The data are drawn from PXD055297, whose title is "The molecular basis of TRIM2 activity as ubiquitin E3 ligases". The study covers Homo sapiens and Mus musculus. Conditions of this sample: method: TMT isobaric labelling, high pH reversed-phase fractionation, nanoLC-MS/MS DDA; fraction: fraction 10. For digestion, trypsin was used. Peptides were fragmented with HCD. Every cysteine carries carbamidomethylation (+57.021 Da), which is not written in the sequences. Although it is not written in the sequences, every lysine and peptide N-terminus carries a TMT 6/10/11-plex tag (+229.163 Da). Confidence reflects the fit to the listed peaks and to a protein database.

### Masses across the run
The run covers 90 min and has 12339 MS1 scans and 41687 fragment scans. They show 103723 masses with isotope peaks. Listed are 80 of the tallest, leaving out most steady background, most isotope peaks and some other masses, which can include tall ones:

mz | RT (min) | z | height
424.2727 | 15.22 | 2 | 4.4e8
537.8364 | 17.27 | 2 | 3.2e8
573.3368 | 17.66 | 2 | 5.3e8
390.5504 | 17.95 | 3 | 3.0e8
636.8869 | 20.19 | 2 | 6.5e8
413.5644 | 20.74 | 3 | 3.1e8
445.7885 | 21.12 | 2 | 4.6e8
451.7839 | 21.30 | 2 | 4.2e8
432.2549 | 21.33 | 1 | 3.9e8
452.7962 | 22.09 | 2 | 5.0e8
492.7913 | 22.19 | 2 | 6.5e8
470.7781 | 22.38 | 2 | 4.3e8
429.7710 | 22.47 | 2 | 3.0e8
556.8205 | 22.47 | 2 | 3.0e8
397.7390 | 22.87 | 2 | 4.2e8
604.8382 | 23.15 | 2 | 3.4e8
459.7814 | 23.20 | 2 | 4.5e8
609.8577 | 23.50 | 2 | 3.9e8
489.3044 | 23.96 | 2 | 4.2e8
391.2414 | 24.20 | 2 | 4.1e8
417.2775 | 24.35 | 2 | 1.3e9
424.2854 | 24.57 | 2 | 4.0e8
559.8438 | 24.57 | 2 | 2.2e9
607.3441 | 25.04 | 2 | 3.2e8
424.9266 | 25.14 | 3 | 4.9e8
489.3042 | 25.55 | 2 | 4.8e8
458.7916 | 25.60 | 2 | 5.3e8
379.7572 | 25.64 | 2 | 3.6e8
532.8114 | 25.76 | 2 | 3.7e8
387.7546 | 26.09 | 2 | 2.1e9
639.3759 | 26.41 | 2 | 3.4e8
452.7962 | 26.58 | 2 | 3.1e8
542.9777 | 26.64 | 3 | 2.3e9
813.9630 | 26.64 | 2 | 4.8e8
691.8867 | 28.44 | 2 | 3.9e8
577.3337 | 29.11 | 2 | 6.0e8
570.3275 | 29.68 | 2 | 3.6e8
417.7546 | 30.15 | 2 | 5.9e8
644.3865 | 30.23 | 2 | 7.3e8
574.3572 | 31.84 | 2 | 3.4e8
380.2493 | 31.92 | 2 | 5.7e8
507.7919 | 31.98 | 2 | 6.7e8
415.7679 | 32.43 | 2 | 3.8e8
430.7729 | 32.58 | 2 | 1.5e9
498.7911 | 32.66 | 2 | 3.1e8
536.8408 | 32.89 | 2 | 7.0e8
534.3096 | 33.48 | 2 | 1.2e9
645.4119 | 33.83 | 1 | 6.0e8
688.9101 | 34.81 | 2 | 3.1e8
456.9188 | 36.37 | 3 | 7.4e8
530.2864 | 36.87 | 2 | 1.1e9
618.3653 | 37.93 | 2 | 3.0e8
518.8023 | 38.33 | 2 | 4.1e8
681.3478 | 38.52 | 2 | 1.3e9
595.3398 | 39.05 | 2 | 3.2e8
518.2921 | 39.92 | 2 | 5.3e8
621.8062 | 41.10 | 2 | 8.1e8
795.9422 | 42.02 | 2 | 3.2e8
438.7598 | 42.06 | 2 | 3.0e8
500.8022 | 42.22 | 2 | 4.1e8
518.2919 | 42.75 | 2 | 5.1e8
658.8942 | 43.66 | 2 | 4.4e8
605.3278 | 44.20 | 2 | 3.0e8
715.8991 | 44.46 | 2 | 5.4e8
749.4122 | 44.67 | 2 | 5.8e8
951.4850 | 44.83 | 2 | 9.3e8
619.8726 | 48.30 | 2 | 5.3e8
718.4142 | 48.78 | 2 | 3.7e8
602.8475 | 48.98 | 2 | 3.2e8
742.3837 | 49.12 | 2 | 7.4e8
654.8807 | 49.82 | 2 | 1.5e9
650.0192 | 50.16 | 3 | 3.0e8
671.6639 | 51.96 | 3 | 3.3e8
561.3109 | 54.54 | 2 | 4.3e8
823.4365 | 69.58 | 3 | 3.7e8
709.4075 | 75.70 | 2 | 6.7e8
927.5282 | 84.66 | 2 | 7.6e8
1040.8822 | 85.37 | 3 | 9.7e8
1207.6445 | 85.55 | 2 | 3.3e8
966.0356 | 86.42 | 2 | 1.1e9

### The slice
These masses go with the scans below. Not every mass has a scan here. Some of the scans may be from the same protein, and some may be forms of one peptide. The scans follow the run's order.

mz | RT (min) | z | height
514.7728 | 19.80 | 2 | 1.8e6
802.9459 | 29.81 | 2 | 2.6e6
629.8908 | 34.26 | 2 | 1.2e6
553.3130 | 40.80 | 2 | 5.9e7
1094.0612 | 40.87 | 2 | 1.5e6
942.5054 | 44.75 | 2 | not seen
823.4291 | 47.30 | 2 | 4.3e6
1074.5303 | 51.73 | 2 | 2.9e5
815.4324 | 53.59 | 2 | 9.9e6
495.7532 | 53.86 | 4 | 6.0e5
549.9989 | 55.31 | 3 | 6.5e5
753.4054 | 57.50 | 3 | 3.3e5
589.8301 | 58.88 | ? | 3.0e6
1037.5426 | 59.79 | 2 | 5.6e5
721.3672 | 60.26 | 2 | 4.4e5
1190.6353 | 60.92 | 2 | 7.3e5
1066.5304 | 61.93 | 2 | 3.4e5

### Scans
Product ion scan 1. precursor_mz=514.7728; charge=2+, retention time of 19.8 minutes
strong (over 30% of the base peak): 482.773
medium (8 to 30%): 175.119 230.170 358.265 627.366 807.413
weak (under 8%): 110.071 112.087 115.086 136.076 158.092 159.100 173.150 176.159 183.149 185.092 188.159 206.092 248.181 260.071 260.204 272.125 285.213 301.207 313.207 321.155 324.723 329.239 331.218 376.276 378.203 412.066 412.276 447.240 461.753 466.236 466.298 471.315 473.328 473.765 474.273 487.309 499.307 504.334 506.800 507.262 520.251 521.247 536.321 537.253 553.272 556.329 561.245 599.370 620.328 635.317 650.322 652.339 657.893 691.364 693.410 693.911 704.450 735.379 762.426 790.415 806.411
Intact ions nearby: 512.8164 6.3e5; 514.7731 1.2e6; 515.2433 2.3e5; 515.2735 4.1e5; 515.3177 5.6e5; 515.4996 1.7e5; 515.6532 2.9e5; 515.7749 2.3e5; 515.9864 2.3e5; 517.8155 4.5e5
Interpreted peaks:
| m/z | ion |
|---|---|
| 175.119 | y1+ |
| 466.236 | y4+ |
| 553.272 | y5+ |
| 652.339 | y6+ |
| 620.328 | b4+ |
| 691.364 | b5+ |
| 158.092 | y1-NH3+ |
| 321.155 | y2-NH3+ |
| 635.317 | y6-NH3+ |
| 412.276 | b2-CH4SO+ |
| 499.307 | b3-CH4SO+ |
| 556.329 | b4-CH4SO+ |
| 627.366 | b5-CH4SO+ |
| 482.773 | p-CH4SO++ |
| 112.087 | R-NH3 immonium |
| 136.076 | Y immonium |
| 230.170 | whole tag |
Rank 1: M[Oxidation]VSGAYR (high, 90%)
Protein: Methylmalonyl-CoA mutase, mitochondrial (Mmut, P16332)

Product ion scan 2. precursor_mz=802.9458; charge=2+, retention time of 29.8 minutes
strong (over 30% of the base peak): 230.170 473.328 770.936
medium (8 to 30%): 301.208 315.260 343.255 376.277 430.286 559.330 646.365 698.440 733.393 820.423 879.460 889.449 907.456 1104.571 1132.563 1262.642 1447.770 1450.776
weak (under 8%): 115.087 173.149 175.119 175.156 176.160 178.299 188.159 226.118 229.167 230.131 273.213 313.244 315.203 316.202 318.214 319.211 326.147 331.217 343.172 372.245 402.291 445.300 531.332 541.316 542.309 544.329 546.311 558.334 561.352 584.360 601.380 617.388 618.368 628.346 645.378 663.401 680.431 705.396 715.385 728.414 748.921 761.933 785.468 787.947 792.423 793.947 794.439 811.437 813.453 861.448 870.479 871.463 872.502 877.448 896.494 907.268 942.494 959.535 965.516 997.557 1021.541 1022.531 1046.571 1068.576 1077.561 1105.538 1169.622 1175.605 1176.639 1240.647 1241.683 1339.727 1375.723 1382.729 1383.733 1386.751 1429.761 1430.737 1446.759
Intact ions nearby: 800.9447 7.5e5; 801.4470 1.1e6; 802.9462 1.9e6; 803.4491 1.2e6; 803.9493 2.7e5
Interpreted peaks:
| m/z | ion |
|---|---|
| 376.277 | y1+ |
| 473.328 | y2+ |
| 601.380 | y3+ |
| 698.440 | y4+ |
| 785.468 | y5+ |
| 872.502 | y6+ |
| 959.535 | y7+ |
| 1046.571 | y8+ |
| 1175.605 | y9+ |
| 1262.642 | y10+ |
| 343.255 | b1+ |
| 430.286 | b2+ |
| 559.330 | b3+ |
| 646.365 | b4+ |
| 733.393 | b5+ |
| 820.423 | b6+ |
| 907.456 | b7+ |
| 1132.563 | b9+ |
| 584.360 | y3-NH3+ |
| 680.431 | y4-H2O+ |
| 541.316 | b3-H2O+ |
| 628.346 | b4-H2O+ |
| 715.385 | b5-H2O+ |
| 889.449 | b7-H2O+ |
| 315.260 | a1+ |
| 402.291 | a2+ |
| 531.332 | a3+ |
| 618.368 | a4+ |
| 705.396 | a5+ |
| 879.460 | a7+ |
| 1104.571 | a9+ |
| 793.947 | p-H2O++ |
| 794.439 | p-NH3++ |
| 226.118 | int PQ |
| 230.170 | whole tag |
Rank 1: LSESSSSPQPK (very high, 99%)
Protein: MSL complex subunit 3 (Msl3, Q9WVG9)

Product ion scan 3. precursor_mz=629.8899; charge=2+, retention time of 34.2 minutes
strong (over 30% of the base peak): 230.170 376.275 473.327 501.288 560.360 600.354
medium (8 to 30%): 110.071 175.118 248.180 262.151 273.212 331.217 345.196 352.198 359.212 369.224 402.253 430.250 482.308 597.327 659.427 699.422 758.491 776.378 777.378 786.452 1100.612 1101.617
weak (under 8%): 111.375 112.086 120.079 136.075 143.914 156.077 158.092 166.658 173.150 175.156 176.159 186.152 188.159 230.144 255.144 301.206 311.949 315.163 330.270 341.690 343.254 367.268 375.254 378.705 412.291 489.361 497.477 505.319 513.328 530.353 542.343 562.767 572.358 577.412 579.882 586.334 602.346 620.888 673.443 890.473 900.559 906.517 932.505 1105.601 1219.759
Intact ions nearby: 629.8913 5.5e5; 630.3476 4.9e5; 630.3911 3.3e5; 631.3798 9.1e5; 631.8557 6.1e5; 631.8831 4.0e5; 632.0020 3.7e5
Interpreted peaks:
| m/z | ion |
|---|---|
| 376.275 | y1+ |
| 473.327 | y2+ |
| 560.360 | y3+ |
| 659.427 | y4+ |
| 758.491 | y5+ |
| 359.212 | b1+ |
| 430.250 | b2+ |
| 501.288 | b3+ |
| 600.354 | b4+ |
| 699.422 | b5+ |
| 786.452 | b6+ |
| 542.343 | y3-H2O+ |
| 331.217 | a1+ |
| 402.253 | a2+ |
| 572.358 | a4+ |
| 620.888 | p-H2O++ |
| 230.170 | whole tag |
Rank 1: EAAVVSPK (very high, 99%)
Protein: Proline-rich protein 11 (Prr11, Q8BHE0)

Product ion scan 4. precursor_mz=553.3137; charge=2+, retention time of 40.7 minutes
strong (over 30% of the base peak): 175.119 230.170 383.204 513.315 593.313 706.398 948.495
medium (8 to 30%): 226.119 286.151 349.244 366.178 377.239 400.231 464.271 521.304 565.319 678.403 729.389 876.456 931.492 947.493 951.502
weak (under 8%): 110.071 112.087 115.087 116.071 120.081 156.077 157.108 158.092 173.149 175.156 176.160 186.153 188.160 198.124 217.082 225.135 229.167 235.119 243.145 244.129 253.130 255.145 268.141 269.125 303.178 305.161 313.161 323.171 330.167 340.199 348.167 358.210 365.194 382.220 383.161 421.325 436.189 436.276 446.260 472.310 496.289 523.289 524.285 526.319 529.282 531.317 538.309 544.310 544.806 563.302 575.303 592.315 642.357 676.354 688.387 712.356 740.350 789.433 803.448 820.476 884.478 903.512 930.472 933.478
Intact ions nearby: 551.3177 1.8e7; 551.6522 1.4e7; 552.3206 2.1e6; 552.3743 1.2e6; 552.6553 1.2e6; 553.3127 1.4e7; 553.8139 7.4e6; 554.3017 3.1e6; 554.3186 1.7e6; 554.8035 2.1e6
Interpreted peaks:
| m/z | ion |
|---|---|
| 175.119 | y1+ |
| 303.178 | y2+ |
| 400.231 | y3+ |
| 513.315 | y4+ |
| 642.357 | y5+ |
| 729.389 | y6+ |
| 365.194 | y6++ |
| 377.239 | b1+ |
| 464.271 | b2+ |
| 593.313 | b3+ |
| 706.398 | b4+ |
| 803.448 | b5+ |
| 157.108 | y1-H2O+ |
| 158.092 | y1-NH3+ |
| 286.151 | y2-NH3+ |
| 382.220 | y3-H2O+ |
| 383.204 | y3-NH3+ |
| 496.289 | y4-NH3+ |
| 712.356 | y6-NH3+ |
| 446.260 | b2-H2O+ |
| 575.303 | b3-H2O+ |
| 688.387 | b4-H2O+ |
| 349.244 | a1+ |
| 436.276 | a2+ |
| 565.319 | a3+ |
| 678.403 | a4+ |
| 544.310 | p-H2O++ |
| 544.806 | p-NH3++ |
| 198.124 | int PQ-CO |
| 217.082 | int SE |
| 226.119 | int PQ |
| 330.167 | int SEI |
| 112.087 | R-NH3 immonium |
| 120.081 | F immonium |
| 230.170 | whole tag |
Rank 1: FSEIPQR (very high, 99%)
Protein: SWI/SNF-related matrix-associated actin-dependent regulator of chromatin subfamily D member 1 (Smarcd1, Q61466) (or a close relative)

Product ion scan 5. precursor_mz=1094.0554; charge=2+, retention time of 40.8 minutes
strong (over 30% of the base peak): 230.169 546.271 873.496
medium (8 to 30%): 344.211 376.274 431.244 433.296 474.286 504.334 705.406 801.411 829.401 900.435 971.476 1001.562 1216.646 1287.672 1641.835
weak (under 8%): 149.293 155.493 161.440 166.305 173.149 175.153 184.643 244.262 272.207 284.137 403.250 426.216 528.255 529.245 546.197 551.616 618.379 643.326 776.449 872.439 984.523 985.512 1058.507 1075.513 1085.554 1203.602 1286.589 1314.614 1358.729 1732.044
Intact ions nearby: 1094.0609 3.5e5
Interpreted peaks:
| m/z | ion |
|---|---|
| 376.274 | y1+ |
| 433.296 | y2+ |
| 504.334 | y3+ |
| 618.379 | y4+ |
| 705.406 | y5+ |
| 776.449 | y6+ |
| 873.496 | y7+ |
| 1001.562 | y8+ |
| 1216.646 | y10+ |
| 1287.672 | y11+ |
| 1358.729 | y12+ |
| 1641.835 | y14+ |
| 344.211 | b1+ |
| 431.244 | b2+ |
| 546.271 | b3+ |
| 643.326 | b4+ |
| 829.401 | b5+ |
| 900.435 | b6+ |
| 971.476 | b7+ |
| 1058.507 | b8+ |
| 1314.614 | b10+ |
| 984.523 | y8-NH3+ |
| 528.255 | b3-H2O+ |
| 529.245 | b3-NH3+ |
| 403.250 | a2+ |
| 801.411 | a5+ |
| 872.439 | a6+ |
| 1085.554 | p-NH3++ |
| 284.137 | int PW |
| 426.216 | int PWAA |
| 230.169 | whole tag |
Rank 1: NSDPWAASQQPASNAGK (high, 90%)
Protein: MKIAA1065 protein (Epn2, Q69ZS5)

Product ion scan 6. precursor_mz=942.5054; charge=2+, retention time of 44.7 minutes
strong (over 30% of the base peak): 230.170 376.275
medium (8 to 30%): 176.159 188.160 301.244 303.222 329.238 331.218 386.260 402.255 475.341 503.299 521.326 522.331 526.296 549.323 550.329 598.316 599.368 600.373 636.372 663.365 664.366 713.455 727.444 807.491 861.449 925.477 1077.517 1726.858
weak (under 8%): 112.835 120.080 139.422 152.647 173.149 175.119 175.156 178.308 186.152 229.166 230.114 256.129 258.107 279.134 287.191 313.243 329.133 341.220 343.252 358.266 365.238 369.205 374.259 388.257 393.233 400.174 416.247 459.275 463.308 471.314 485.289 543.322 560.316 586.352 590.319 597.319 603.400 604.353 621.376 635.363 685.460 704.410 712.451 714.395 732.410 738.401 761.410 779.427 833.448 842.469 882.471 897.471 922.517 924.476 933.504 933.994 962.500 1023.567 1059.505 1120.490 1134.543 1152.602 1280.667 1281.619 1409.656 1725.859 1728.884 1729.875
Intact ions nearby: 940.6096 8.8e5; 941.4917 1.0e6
Interpreted peaks:
| m/z | ion |
|---|---|
| 376.275 | y1+ |
| 475.341 | y2+ |
| 603.400 | y3+ |
| 807.491 | y5+ |
| 922.517 | y6+ |
| 1023.567 | y7+ |
| 1152.602 | y8+ |
| 1280.667 | y9+ |
| 331.218 | b1+ |
| 402.255 | b2+ |
| 503.299 | b3+ |
| 604.353 | b4+ |
| 732.410 | b5+ |
| 861.449 | b6+ |
| 962.500 | b7+ |
| 1077.517 | b8+ |
| 1134.543 | b9+ |
| 1281.619 | b10+ |
| 1409.656 | b11+ |
| 358.266 | y1-H2O+ |
| 485.289 | b3-H2O+ |
| 714.395 | b5-H2O+ |
| 1059.505 | b8-H2O+ |
| 303.222 | a1+ |
| 374.259 | a2+ |
| 704.410 | a5+ |
| 933.504 | p-H2O++ |
| 933.994 | p-NH3++ |
| 120.080 | F immonium |
| 230.170 | whole tag |
Rank 1: TATTQETDGFQVK (very high, 99%)
Protein: SWI/SNF-related matrix-associated actin-dependent regulator of chromatin subfamily D member 1 (Smarcd1, Q61466)

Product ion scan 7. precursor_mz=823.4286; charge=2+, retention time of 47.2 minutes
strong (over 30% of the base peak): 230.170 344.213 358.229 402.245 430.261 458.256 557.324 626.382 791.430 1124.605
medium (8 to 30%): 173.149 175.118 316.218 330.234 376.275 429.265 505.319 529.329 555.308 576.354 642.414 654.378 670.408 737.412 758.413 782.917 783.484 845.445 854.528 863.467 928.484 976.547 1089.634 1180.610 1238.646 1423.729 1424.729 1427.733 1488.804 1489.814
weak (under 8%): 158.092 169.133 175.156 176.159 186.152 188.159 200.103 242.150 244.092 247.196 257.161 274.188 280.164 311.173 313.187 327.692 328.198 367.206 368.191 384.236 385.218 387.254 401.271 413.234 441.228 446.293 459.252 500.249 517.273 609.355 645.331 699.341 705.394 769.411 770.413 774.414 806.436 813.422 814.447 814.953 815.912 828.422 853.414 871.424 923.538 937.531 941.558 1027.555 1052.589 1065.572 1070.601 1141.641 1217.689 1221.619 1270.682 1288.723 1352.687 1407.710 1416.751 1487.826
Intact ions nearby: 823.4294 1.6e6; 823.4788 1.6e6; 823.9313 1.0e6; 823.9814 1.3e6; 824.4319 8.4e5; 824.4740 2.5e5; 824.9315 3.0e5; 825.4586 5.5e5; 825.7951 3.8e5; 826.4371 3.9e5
Interpreted peaks:
| m/z | ion |
|---|---|
| 175.118 | y1+ |
| 274.188 | y2+ |
| 402.245 | y3+ |
| 517.273 | y4+ |
| 645.331 | y5+ |
| 758.413 | y6+ |
| 845.445 | y7+ |
| 344.213 | b1+ |
| 458.256 | b2+ |
| 555.308 | b3+ |
| 654.378 | b4+ |
| 158.092 | y1-NH3+ |
| 257.161 | y2-NH3+ |
| 384.236 | y3-H2O+ |
| 385.218 | y3-NH3+ |
| 500.249 | y4-NH3+ |
| 828.422 | y7-NH3+ |
| 928.484 | y8-CH4SO+ |
| 1027.555 | y9-CH4SO+ |
| 1124.605 | y10-CH4SO+ |
| 1238.646 | y11-CH4SO+ |
| 441.228 | b2-NH3+ |
| 737.412 | b5-CH4SO+ |
| 871.424 | b6-NH3+ |
| 937.531 | b7-CH4SO+ |
| 1180.610 | b9-CH4SO+ |
| 316.218 | a1+ |
| 430.261 | a2+ |
| 626.382 | a4+ |
| 791.430 | p-CH4SO++ |
| 311.173 | int NPV |
| 230.170 | whole tag |
Rank 1: NNPVM[Oxidation]SLQDQVR (very high, 99%)
Protein: Heparan sulfate 2-O-sulfotransferase 1 (Hs2st1, Q8R3H7)
Probable co-eluting peptide: QAQILASEAEK, 2+, precursor 823.48. Ions: y1+ 376.275, b2+ 429.265, y2+ 505.319, b3+ 557.324, y3+ 576.354, b4+ 670.408, y4+ 705.394, b6+ 854.528, y6+ 863.467, b7+ 941.558, y7+ 976.547, b8+ 1070.601, y8+ 1089.634, b9+ 1141.641, y9+ 1217.689, b10+ 1270.682, y10+ 1288.723

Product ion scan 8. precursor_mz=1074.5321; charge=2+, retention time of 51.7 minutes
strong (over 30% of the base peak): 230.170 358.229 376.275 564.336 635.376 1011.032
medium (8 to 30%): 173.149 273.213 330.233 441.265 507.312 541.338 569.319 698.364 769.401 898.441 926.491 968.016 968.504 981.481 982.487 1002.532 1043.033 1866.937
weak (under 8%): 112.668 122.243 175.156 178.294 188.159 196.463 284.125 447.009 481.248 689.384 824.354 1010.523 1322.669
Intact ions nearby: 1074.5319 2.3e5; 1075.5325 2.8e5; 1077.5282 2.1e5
Interpreted peaks:
| m/z | ion |
|---|---|
| 376.275 | y1+ |
| 507.312 | y2+ |
| 564.336 | y3+ |
| 635.376 | y4+ |
| 926.491 | y6+ |
| 358.229 | b1+ |
| 441.265 | b2-CH4SO+ |
| 698.364 | b4-CH4SO+ |
| 769.401 | b5-CH4SO+ |
| 898.441 | b6-CH4SO+ |
| 330.233 | a1+ |
| 230.170 | whole tag |
Rank 1: QM[Oxidation]QEAEM[Oxidation]IYQAGMK (high, 90%)
Protein: Protein sel-1 homolog 1 (Sel1l, Q9Z2G6)

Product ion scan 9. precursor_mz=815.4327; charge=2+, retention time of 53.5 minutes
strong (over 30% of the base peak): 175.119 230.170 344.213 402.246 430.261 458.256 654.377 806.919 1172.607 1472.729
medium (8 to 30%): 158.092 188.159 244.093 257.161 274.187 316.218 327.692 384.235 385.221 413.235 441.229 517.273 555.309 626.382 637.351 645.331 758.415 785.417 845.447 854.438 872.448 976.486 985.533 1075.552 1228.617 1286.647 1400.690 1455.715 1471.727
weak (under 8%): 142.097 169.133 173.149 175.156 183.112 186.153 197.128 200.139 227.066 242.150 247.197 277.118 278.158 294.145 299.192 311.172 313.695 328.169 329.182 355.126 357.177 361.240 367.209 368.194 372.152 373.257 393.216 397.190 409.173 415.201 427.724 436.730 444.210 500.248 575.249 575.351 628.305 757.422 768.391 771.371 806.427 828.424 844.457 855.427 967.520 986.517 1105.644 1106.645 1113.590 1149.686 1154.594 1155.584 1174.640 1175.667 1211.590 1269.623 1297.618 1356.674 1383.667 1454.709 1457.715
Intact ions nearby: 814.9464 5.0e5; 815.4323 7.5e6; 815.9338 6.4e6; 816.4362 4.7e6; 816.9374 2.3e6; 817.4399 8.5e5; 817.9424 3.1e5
Relative to scan 7, this peptide measures about 15.99 Da lighter. The peaks in common include scan 7's b4+, y1+, y2+, y3+, y4+, y5+, y6+ and y7+.
Interpreted peaks:
| m/z | ion |
|---|---|
| 175.119 | y1+ |
| 274.187 | y2+ |
| 402.246 | y3+ |
| 517.273 | y4+ |
| 645.331 | y5+ |
| 758.415 | y6+ |
| 845.447 | y7+ |
| 976.486 | y8+ |
| 1075.552 | y9+ |
| 1172.607 | y10+ |
| 1286.647 | y11+ |
| 344.213 | b1+ |
| 458.256 | b2+ |
| 555.309 | b3+ |
| 654.377 | b4+ |
| 785.417 | b5+ |
| 872.448 | b6+ |
| 985.533 | b7+ |
| 1113.590 | b8+ |
| 1228.617 | b9+ |
| 1356.674 | b10+ |
| 158.092 | y1-NH3+ |
| 257.161 | y2-NH3+ |
| 384.235 | y3-H2O+ |
| 385.221 | y3-NH3+ |
| 500.248 | y4-NH3+ |
| 628.305 | y5-NH3+ |
| 828.424 | y7-NH3+ |
| 1154.594 | y10-H2O+ |
| 1155.584 | y10-NH3+ |
| 1269.623 | y11-NH3+ |
| 441.229 | b2-NH3+ |
| 637.351 | b4-NH3+ |
| 768.391 | b5-NH3+ |
| 854.438 | b6-H2O+ |
| 855.427 | b6-NH3+ |
| 967.520 | b7-H2O+ |
| 1211.590 | b9-NH3+ |
| 316.218 | a1+ |
| 430.261 | a2+ |
| 626.382 | a4+ |
| 757.422 | a5+ |
| 844.457 | a6+ |
| 806.427 | p-H2O++ |
| 806.919 | p-NH3++ |
| 169.133 | int PV-CO |
| 197.128 | int PV |
| 242.150 | int LQ |
| 244.093 | int QD |
| 311.172 | int NPV |
| 328.169 | int PVM |
| 329.182 | int SLQ |
| 357.177 | int LQD |
| 372.152 | int QDQ |
| 415.201 | int PVMS |
| 444.210 | int SLQD |
| 230.170 | whole tag |
Rank 1: NNPVMSLQDQVR (very high, 99%)
Protein: Heparan sulfate 2-O-sulfotransferase 1 (Hs2st1, Q8R3H7)

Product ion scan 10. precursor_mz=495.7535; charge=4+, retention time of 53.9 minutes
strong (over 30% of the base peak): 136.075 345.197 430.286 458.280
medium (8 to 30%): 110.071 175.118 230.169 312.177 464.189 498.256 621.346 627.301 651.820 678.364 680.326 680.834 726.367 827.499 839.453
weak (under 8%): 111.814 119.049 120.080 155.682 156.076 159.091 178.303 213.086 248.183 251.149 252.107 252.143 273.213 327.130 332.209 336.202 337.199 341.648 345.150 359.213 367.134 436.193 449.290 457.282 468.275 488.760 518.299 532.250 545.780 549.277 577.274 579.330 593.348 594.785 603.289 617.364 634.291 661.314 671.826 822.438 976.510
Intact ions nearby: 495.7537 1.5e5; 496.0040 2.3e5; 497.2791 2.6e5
Interpreted peaks:
| m/z | ion |
|---|---|
| 175.118 | y1+ |
| 312.177 | y2+ |
| 498.256 | y3+ |
| 627.301 | y4+ |
| 726.367 | y5+ |
| 839.453 | y6+ |
| 976.510 | y7+ |
| 488.760 | y7++ |
| 545.780 | y8++ |
| 603.289 | y9++ |
| 651.820 | y10++ |
| 680.326 | y11++ |
| 345.197 | b1+ |
| 458.280 | b2+ |
| 621.346 | b3+ |
| 678.364 | b4+ |
| 594.785 | y9-NH3++ |
| 430.286 | a2+ |
| 593.348 | a3+ |
| 213.086 | int PD |
| 251.149 | int HL |
| 252.107 | int NH |
| 327.130 | int PDN |
| 367.134 | int DNH |
| 464.189 | int PDNH |
| 577.274 | int PDNHL |
| 110.071 | H immonium |
| 136.075 | Y immonium |
| 159.091 | W immonium |
| 230.169 | whole tag |
| 680.834 | y11++ iso1 |
Rank 1: DLYGPDNHLVEWHR (very high, 99%)
Protein: SWI/SNF-related matrix-associated actin-dependent regulator of chromatin subfamily D member 1 (Smarcd1, Q61466) (or a close relative)

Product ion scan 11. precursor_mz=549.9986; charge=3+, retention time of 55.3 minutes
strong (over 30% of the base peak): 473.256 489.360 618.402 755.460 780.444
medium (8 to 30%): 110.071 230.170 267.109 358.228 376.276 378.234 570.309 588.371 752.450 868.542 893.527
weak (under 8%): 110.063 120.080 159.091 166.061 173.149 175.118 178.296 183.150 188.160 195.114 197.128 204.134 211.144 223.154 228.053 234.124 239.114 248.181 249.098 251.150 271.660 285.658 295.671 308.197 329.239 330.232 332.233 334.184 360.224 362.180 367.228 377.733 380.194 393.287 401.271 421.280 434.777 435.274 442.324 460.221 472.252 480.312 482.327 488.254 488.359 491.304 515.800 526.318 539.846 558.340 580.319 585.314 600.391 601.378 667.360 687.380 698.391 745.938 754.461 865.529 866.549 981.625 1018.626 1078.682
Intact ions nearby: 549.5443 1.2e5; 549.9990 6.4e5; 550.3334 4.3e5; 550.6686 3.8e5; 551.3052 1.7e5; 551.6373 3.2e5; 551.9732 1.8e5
Interpreted peaks:
| m/z | ion |
|---|---|
| 376.276 | y1+ |
| 489.360 | y2+ |
| 618.402 | y3+ |
| 755.460 | y4+ |
| 378.234 | y4++ |
| 868.542 | y5+ |
| 434.777 | y5++ |
| 981.625 | y6+ |
| 1078.682 | y7+ |
| 539.846 | y7++ |
| 588.371 | y8++ |
| 358.228 | b1+ |
| 473.256 | b2+ |
| 570.309 | b3+ |
| 667.360 | b4+ |
| 780.444 | b5+ |
| 893.527 | b6+ |
| 515.800 | b7++ |
| 580.319 | b8++ |
| 600.391 | y3-H2O+ |
| 601.378 | y3-NH3+ |
| 330.232 | a1+ |
| 752.450 | a5+ |
| 865.529 | a6+ |
| 183.150 | int PI-CO |
| 195.114 | int PP |
| 211.144 | int PI |
| 223.154 | int IH-CO |
| 239.114 | int HE-CO |
| 249.098 | int HE-H2O |
| 251.150 | int IH |
| 267.109 | int HE |
| 308.197 | int PPI |
| 362.180 | int IHE-H2O |
| 380.194 | int IHE |
| 421.280 | int PPII |
| 558.340 | int PPIIH |
| 687.380 | int PPIIHE |
| 110.071 | H immonium |
| 230.170 | whole tag |
Rank 1: QDPPIIHELK (very high, 99%)
Protein: DnaJ homolog subfamily B member 4 (Dnajb4, Q9D832)

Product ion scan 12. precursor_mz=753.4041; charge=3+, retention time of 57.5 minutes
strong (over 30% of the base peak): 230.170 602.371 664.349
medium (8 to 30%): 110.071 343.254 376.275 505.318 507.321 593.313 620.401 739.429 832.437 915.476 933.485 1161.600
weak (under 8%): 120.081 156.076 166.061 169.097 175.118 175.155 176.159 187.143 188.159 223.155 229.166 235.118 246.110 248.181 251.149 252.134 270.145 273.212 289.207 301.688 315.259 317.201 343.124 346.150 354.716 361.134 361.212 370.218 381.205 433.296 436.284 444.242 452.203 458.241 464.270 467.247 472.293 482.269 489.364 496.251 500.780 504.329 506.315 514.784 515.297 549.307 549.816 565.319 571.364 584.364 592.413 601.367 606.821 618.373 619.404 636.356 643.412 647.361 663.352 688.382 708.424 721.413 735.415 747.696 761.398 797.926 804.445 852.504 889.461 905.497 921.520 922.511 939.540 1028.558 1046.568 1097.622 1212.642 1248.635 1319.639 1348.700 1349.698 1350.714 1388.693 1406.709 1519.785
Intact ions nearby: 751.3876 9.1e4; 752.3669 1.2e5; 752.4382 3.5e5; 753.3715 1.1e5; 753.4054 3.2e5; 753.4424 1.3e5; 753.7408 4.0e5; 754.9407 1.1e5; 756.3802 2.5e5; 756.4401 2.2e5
Interpreted peaks:
| m/z | ion |
|---|---|
| 376.275 | y1+ |
| 505.318 | y2+ |
| 602.371 | y3+ |
| 301.688 | y3++ |
| 739.429 | y4+ |
| 370.218 | y4++ |
| 852.504 | y5+ |
| 939.540 | y6+ |
| 1097.622 | y8+ |
| 549.307 | y8++ |
| 1212.642 | y9+ |
| 606.821 | y9++ |
| 797.926 | y13++ |
| 317.201 | b1+ |
| 464.270 | b2+ |
| 593.313 | b3+ |
| 664.349 | b4+ |
| 761.398 | b5+ |
| 832.437 | b6+ |
| 933.485 | b7+ |
| 1046.568 | b8+ |
| 1161.600 | b9+ |
| 1248.635 | b10+ |
| 1406.709 | b12+ |
| 1519.785 | b13+ |
| 584.364 | y3-H2O+ |
| 721.413 | y4-H2O+ |
| 361.212 | y4-H2O++ |
| 921.520 | y6-H2O+ |
| 922.511 | y6-NH3+ |
| 889.461 | y15-NH3++ |
| 915.476 | b7-H2O+ |
| 1028.558 | b8-H2O+ |
| 1388.693 | b12-H2O+ |
| 289.207 | a1+ |
| 565.319 | a3+ |
| 636.356 | a4+ |
| 804.445 | a6+ |
| 905.497 | a7+ |
| 169.097 | int AP |
| 223.155 | int LH-CO |
| 235.118 | int HP |
| 246.110 | int SAS |
| 251.149 | int LH |
| 252.134 | int PAT-H2O |
| 270.145 | int PAT |
| 361.134 | int N[Deamidated]SAS |
| 110.071 | H immonium |
| 120.081 | F immonium |
| 230.170 | whole tag |
Rank 1: SFEAPATIN[Deamidated]SASLHPEK (very high, 99%)
Protein: Serine-threonine kinase receptor-associated protein (Strap, Q9Z1Z2)

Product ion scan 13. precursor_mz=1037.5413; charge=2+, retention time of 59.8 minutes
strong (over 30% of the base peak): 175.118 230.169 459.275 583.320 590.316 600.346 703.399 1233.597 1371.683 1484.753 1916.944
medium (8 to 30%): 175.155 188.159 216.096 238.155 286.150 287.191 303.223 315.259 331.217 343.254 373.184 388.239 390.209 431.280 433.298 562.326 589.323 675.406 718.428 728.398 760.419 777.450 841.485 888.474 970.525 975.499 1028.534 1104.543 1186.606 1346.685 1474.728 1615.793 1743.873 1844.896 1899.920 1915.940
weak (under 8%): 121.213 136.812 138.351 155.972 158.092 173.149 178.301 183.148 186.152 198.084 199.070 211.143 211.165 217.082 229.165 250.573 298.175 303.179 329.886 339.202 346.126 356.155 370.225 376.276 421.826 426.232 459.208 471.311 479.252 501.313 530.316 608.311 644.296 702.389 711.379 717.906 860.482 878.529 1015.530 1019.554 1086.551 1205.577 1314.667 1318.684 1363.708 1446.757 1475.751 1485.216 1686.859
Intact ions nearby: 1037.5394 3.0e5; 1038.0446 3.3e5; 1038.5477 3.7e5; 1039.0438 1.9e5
Interpreted peaks:
| m/z | ion |
|---|---|
| 175.118 | y1+ |
| 303.179 | y2+ |
| 390.209 | y3+ |
| 600.346 | y5+ |
| 728.398 | y6+ |
| 841.485 | y7+ |
| 970.525 | y8+ |
| 1186.606 | y10+ |
| 1314.667 | y11+ |
| 1371.683 | y12+ |
| 1484.753 | y13+ |
| 1615.793 | y14+ |
| 1686.859 | y15+ |
| 1743.873 | y16+ |
| 331.217 | b1+ |
| 388.239 | b2+ |
| 459.275 | b3+ |
| 590.316 | b4+ |
| 703.399 | b5+ |
| 760.419 | b6+ |
| 888.474 | b7+ |
| 975.499 | b8+ |
| 1104.543 | b9+ |
| 1233.597 | b10+ |
| 1346.685 | b11+ |
| 1474.728 | b12+ |
| 158.092 | y1-NH3+ |
| 286.150 | y2-NH3+ |
| 373.184 | y3-NH3+ |
| 583.320 | y5-NH3+ |
| 711.379 | y6-NH3+ |
| 370.225 | b2-H2O+ |
| 1086.551 | b9-H2O+ |
| 303.223 | a1+ |
| 431.280 | a3+ |
| 675.406 | a5+ |
| 860.482 | a7+ |
| 1318.684 | a11+ |
| 1028.534 | p-H2O++ |
| 183.148 | int PL-CO |
| 199.070 | int SE-H2O |
| 211.143 | int PL |
| 216.096 | int QS |
| 217.082 | int SE |
| 298.175 | int PLS |
| 339.202 | int LQP |
| 346.126 | int SEE |
| 426.232 | int QPLS |
| 459.208 | int SEEL |
| 230.169 | whole tag |
Rank 1: TGAMLGQSEELQPLSQR (very high, 99%)
Protein: MKIAA1065 protein (Epn2, Q69ZS5)

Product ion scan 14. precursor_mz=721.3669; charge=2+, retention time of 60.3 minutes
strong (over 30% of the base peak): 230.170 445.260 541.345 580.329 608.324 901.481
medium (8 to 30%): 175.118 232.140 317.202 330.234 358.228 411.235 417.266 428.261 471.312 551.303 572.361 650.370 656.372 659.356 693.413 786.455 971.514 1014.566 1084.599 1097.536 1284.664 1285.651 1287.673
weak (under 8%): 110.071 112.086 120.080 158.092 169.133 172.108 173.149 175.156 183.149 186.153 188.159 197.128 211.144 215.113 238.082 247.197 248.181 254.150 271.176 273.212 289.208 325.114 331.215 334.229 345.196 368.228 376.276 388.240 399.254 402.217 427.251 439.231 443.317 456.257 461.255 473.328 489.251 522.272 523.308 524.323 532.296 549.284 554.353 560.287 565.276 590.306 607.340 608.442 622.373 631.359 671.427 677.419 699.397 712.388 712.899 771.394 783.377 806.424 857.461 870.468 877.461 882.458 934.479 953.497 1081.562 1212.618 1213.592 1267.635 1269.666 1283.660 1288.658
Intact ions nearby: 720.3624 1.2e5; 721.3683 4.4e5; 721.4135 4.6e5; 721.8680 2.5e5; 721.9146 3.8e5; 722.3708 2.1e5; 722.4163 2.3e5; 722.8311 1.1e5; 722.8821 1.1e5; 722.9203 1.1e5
Interpreted peaks:
| m/z | ion |
|---|---|
| 175.118 | y1+ |
| 232.140 | y2+ |
| 565.276 | y5+ |
| 783.377 | y7+ |
| 1097.536 | y11+ |
| 345.196 | b1+ |
| 402.217 | b2+ |
| 489.251 | b3+ |
| 560.287 | b4+ |
| 659.356 | b5+ |
| 806.424 | b6+ |
| 877.461 | b7+ |
| 934.479 | b8+ |
| 158.092 | y1-NH3+ |
| 215.113 | y2-NH3+ |
| 317.202 | a1+ |
| 461.255 | a3+ |
| 532.296 | a4+ |
| 631.359 | a5+ |
| 112.086 | R-NH3 immonium |
| 120.080 | F immonium |
| 230.170 | whole tag |
Rank 1: DGSAVFAGFEGR (high, 90%)
Protein: MSL complex subunit 3 (Msl3, Q9WVG9)

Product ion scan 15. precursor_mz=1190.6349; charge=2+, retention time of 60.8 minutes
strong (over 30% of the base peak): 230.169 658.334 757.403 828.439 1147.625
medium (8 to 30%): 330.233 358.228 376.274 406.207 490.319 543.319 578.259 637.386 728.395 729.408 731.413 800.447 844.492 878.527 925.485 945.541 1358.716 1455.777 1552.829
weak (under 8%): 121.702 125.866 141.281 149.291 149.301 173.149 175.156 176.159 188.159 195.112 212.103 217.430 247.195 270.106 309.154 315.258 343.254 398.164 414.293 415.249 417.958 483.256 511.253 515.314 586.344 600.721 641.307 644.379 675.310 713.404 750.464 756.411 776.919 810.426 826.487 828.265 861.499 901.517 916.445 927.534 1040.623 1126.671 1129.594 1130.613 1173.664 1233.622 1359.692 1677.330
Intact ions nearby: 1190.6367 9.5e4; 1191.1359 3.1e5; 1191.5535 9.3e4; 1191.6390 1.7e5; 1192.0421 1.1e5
Interpreted peaks:
| m/z | ion |
|---|---|
| 376.274 | y1+ |
| 490.319 | y2+ |
| 637.386 | y3+ |
| 750.464 | y4+ |
| 878.527 | y5+ |
| 1147.625 | y8+ |
| 1358.716 | y10+ |
| 1455.777 | y11+ |
| 728.395 | y11++ |
| 1552.829 | y12+ |
| 776.919 | y12++ |
| 358.228 | b1+ |
| 415.249 | b2+ |
| 658.334 | b4+ |
| 757.403 | b5+ |
| 828.439 | b6+ |
| 925.485 | b7+ |
| 861.499 | y5-NH3+ |
| 641.307 | b4-NH3+ |
| 810.426 | b6-H2O+ |
| 330.233 | a1+ |
| 515.314 | a3+ |
| 729.408 | a5+ |
| 800.447 | a6+ |
| 195.112 | int PP |
| 212.103 | int PN |
| 270.106 | int PGD |
| 309.154 | int PPN |
| 398.164 | int PGDQ |
| 406.207 | int PPPN |
| 511.253 | int PGDQI |
| 578.259 | int PPNPGD |
| 230.169 | whole tag |
Rank 1: QGQDVAPPPNPGDQIFNK (very high, 99%)
Protein: Microtubule-associated protein RP/EB family member 3 (Mapre3, Q6PER3)

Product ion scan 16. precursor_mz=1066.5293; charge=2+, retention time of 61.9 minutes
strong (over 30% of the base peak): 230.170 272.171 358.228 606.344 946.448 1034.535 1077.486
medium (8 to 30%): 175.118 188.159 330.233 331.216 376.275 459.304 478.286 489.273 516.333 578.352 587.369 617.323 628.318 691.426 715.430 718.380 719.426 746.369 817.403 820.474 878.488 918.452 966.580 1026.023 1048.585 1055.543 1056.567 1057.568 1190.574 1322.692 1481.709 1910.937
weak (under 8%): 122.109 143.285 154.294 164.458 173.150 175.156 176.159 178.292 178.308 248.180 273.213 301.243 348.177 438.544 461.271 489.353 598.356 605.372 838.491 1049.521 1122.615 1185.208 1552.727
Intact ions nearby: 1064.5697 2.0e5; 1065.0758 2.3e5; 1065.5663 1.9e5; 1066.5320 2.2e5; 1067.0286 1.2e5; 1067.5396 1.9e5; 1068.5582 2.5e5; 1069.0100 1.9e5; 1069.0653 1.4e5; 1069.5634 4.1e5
Interpreted peaks:
| m/z | ion |
|---|---|
| 376.275 | y1+ |
| 358.228 | b1+ |
| 489.273 | b2+ |
| 617.323 | b3+ |
| 746.369 | b4+ |
| 817.403 | b5+ |
| 946.448 | b6+ |
| 1077.486 | b7+ |
| 1190.574 | b8+ |
| 1481.709 | b10+ |
| 1552.727 | b11+ |
| 516.333 | y3-CH4SO+ |
| 587.369 | y4-CH4SO+ |
| 715.430 | y5-CH4SO+ |
| 878.488 | y6-CH4SO+ |
| 1122.615 | y8-CH4SO+ |
| 1322.692 | y10-CH4SO+ |
| 330.233 | a1+ |
| 461.271 | a2+ |
| 918.452 | a6+ |
| 1034.535 | p-CH4SO++ |
| 230.170 | whole tag |
Rank 1: QMQEAEMIYQAGM[Oxidation]K (very high, 99%)
Protein: Protein sel-1 homolog 1 (Sel1l, Q9Z2G6)

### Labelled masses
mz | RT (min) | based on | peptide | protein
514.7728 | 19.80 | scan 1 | M[Oxidation]VSGAYR | Mmut
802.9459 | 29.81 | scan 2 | LSESSSSPQPK | Msl3
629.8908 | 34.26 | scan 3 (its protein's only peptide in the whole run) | EAAVVSPK | Prr11 (rests on one peptide)
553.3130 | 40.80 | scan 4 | FSEIPQR | Smarcd1 (or a close relative)
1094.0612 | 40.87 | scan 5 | NSDPWAASQQPASNAGK | Epn2
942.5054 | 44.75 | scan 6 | TATTQETDGFQVK | Smarcd1
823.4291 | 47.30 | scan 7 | NNPVM[Oxidation]SLQDQVR | Hs2st1
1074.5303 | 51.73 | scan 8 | QM[Oxidation]QEAEM[Oxidation]IYQAGMK | Sel1l
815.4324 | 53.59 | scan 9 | NNPVMSLQDQVR | Hs2st1
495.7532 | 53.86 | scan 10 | DLYGPDNHLVEWHR | Smarcd1 (or a close relative)
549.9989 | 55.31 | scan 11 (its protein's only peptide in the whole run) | QDPPIIHELK | Dnajb4 (rests on one peptide)
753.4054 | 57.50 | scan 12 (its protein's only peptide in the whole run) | SFEAPATIN[Deamidated]SASLHPEK | Strap (rests on one peptide)
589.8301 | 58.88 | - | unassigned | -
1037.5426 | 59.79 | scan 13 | TGAMLGQSEELQPLSQR | Epn2
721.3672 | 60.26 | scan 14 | DGSAVFAGFEGR | Msl3
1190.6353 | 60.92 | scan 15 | QGQDVAPPPNPGDQIFNK | Mapre3
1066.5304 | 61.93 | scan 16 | QMQEAEMIYQAGM[Oxidation]K | Sel1l

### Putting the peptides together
- Scans 2 and 14: 2 peptides of MSL complex subunit 3 (Msl3, Q9WVG9). These scans cover residues 365-375 and 413-424 of its 525 residues.
- Scans 4, 6 and 10: 3 peptides of SWI/SNF-related matrix-associated actin-dependent regulator of chromatin subfamily D member 1 (Smarcd1, Q61466). These scans cover residues 247-273 and 354-360 of its 515 residues. 2 of the peptides could also come from a close relative.
- Scans 5 and 13: 2 peptides of MKIAA1065 protein (Epn2, Q69ZS5). These scans cover residues 228-244 and 431-447 of its 658 residues.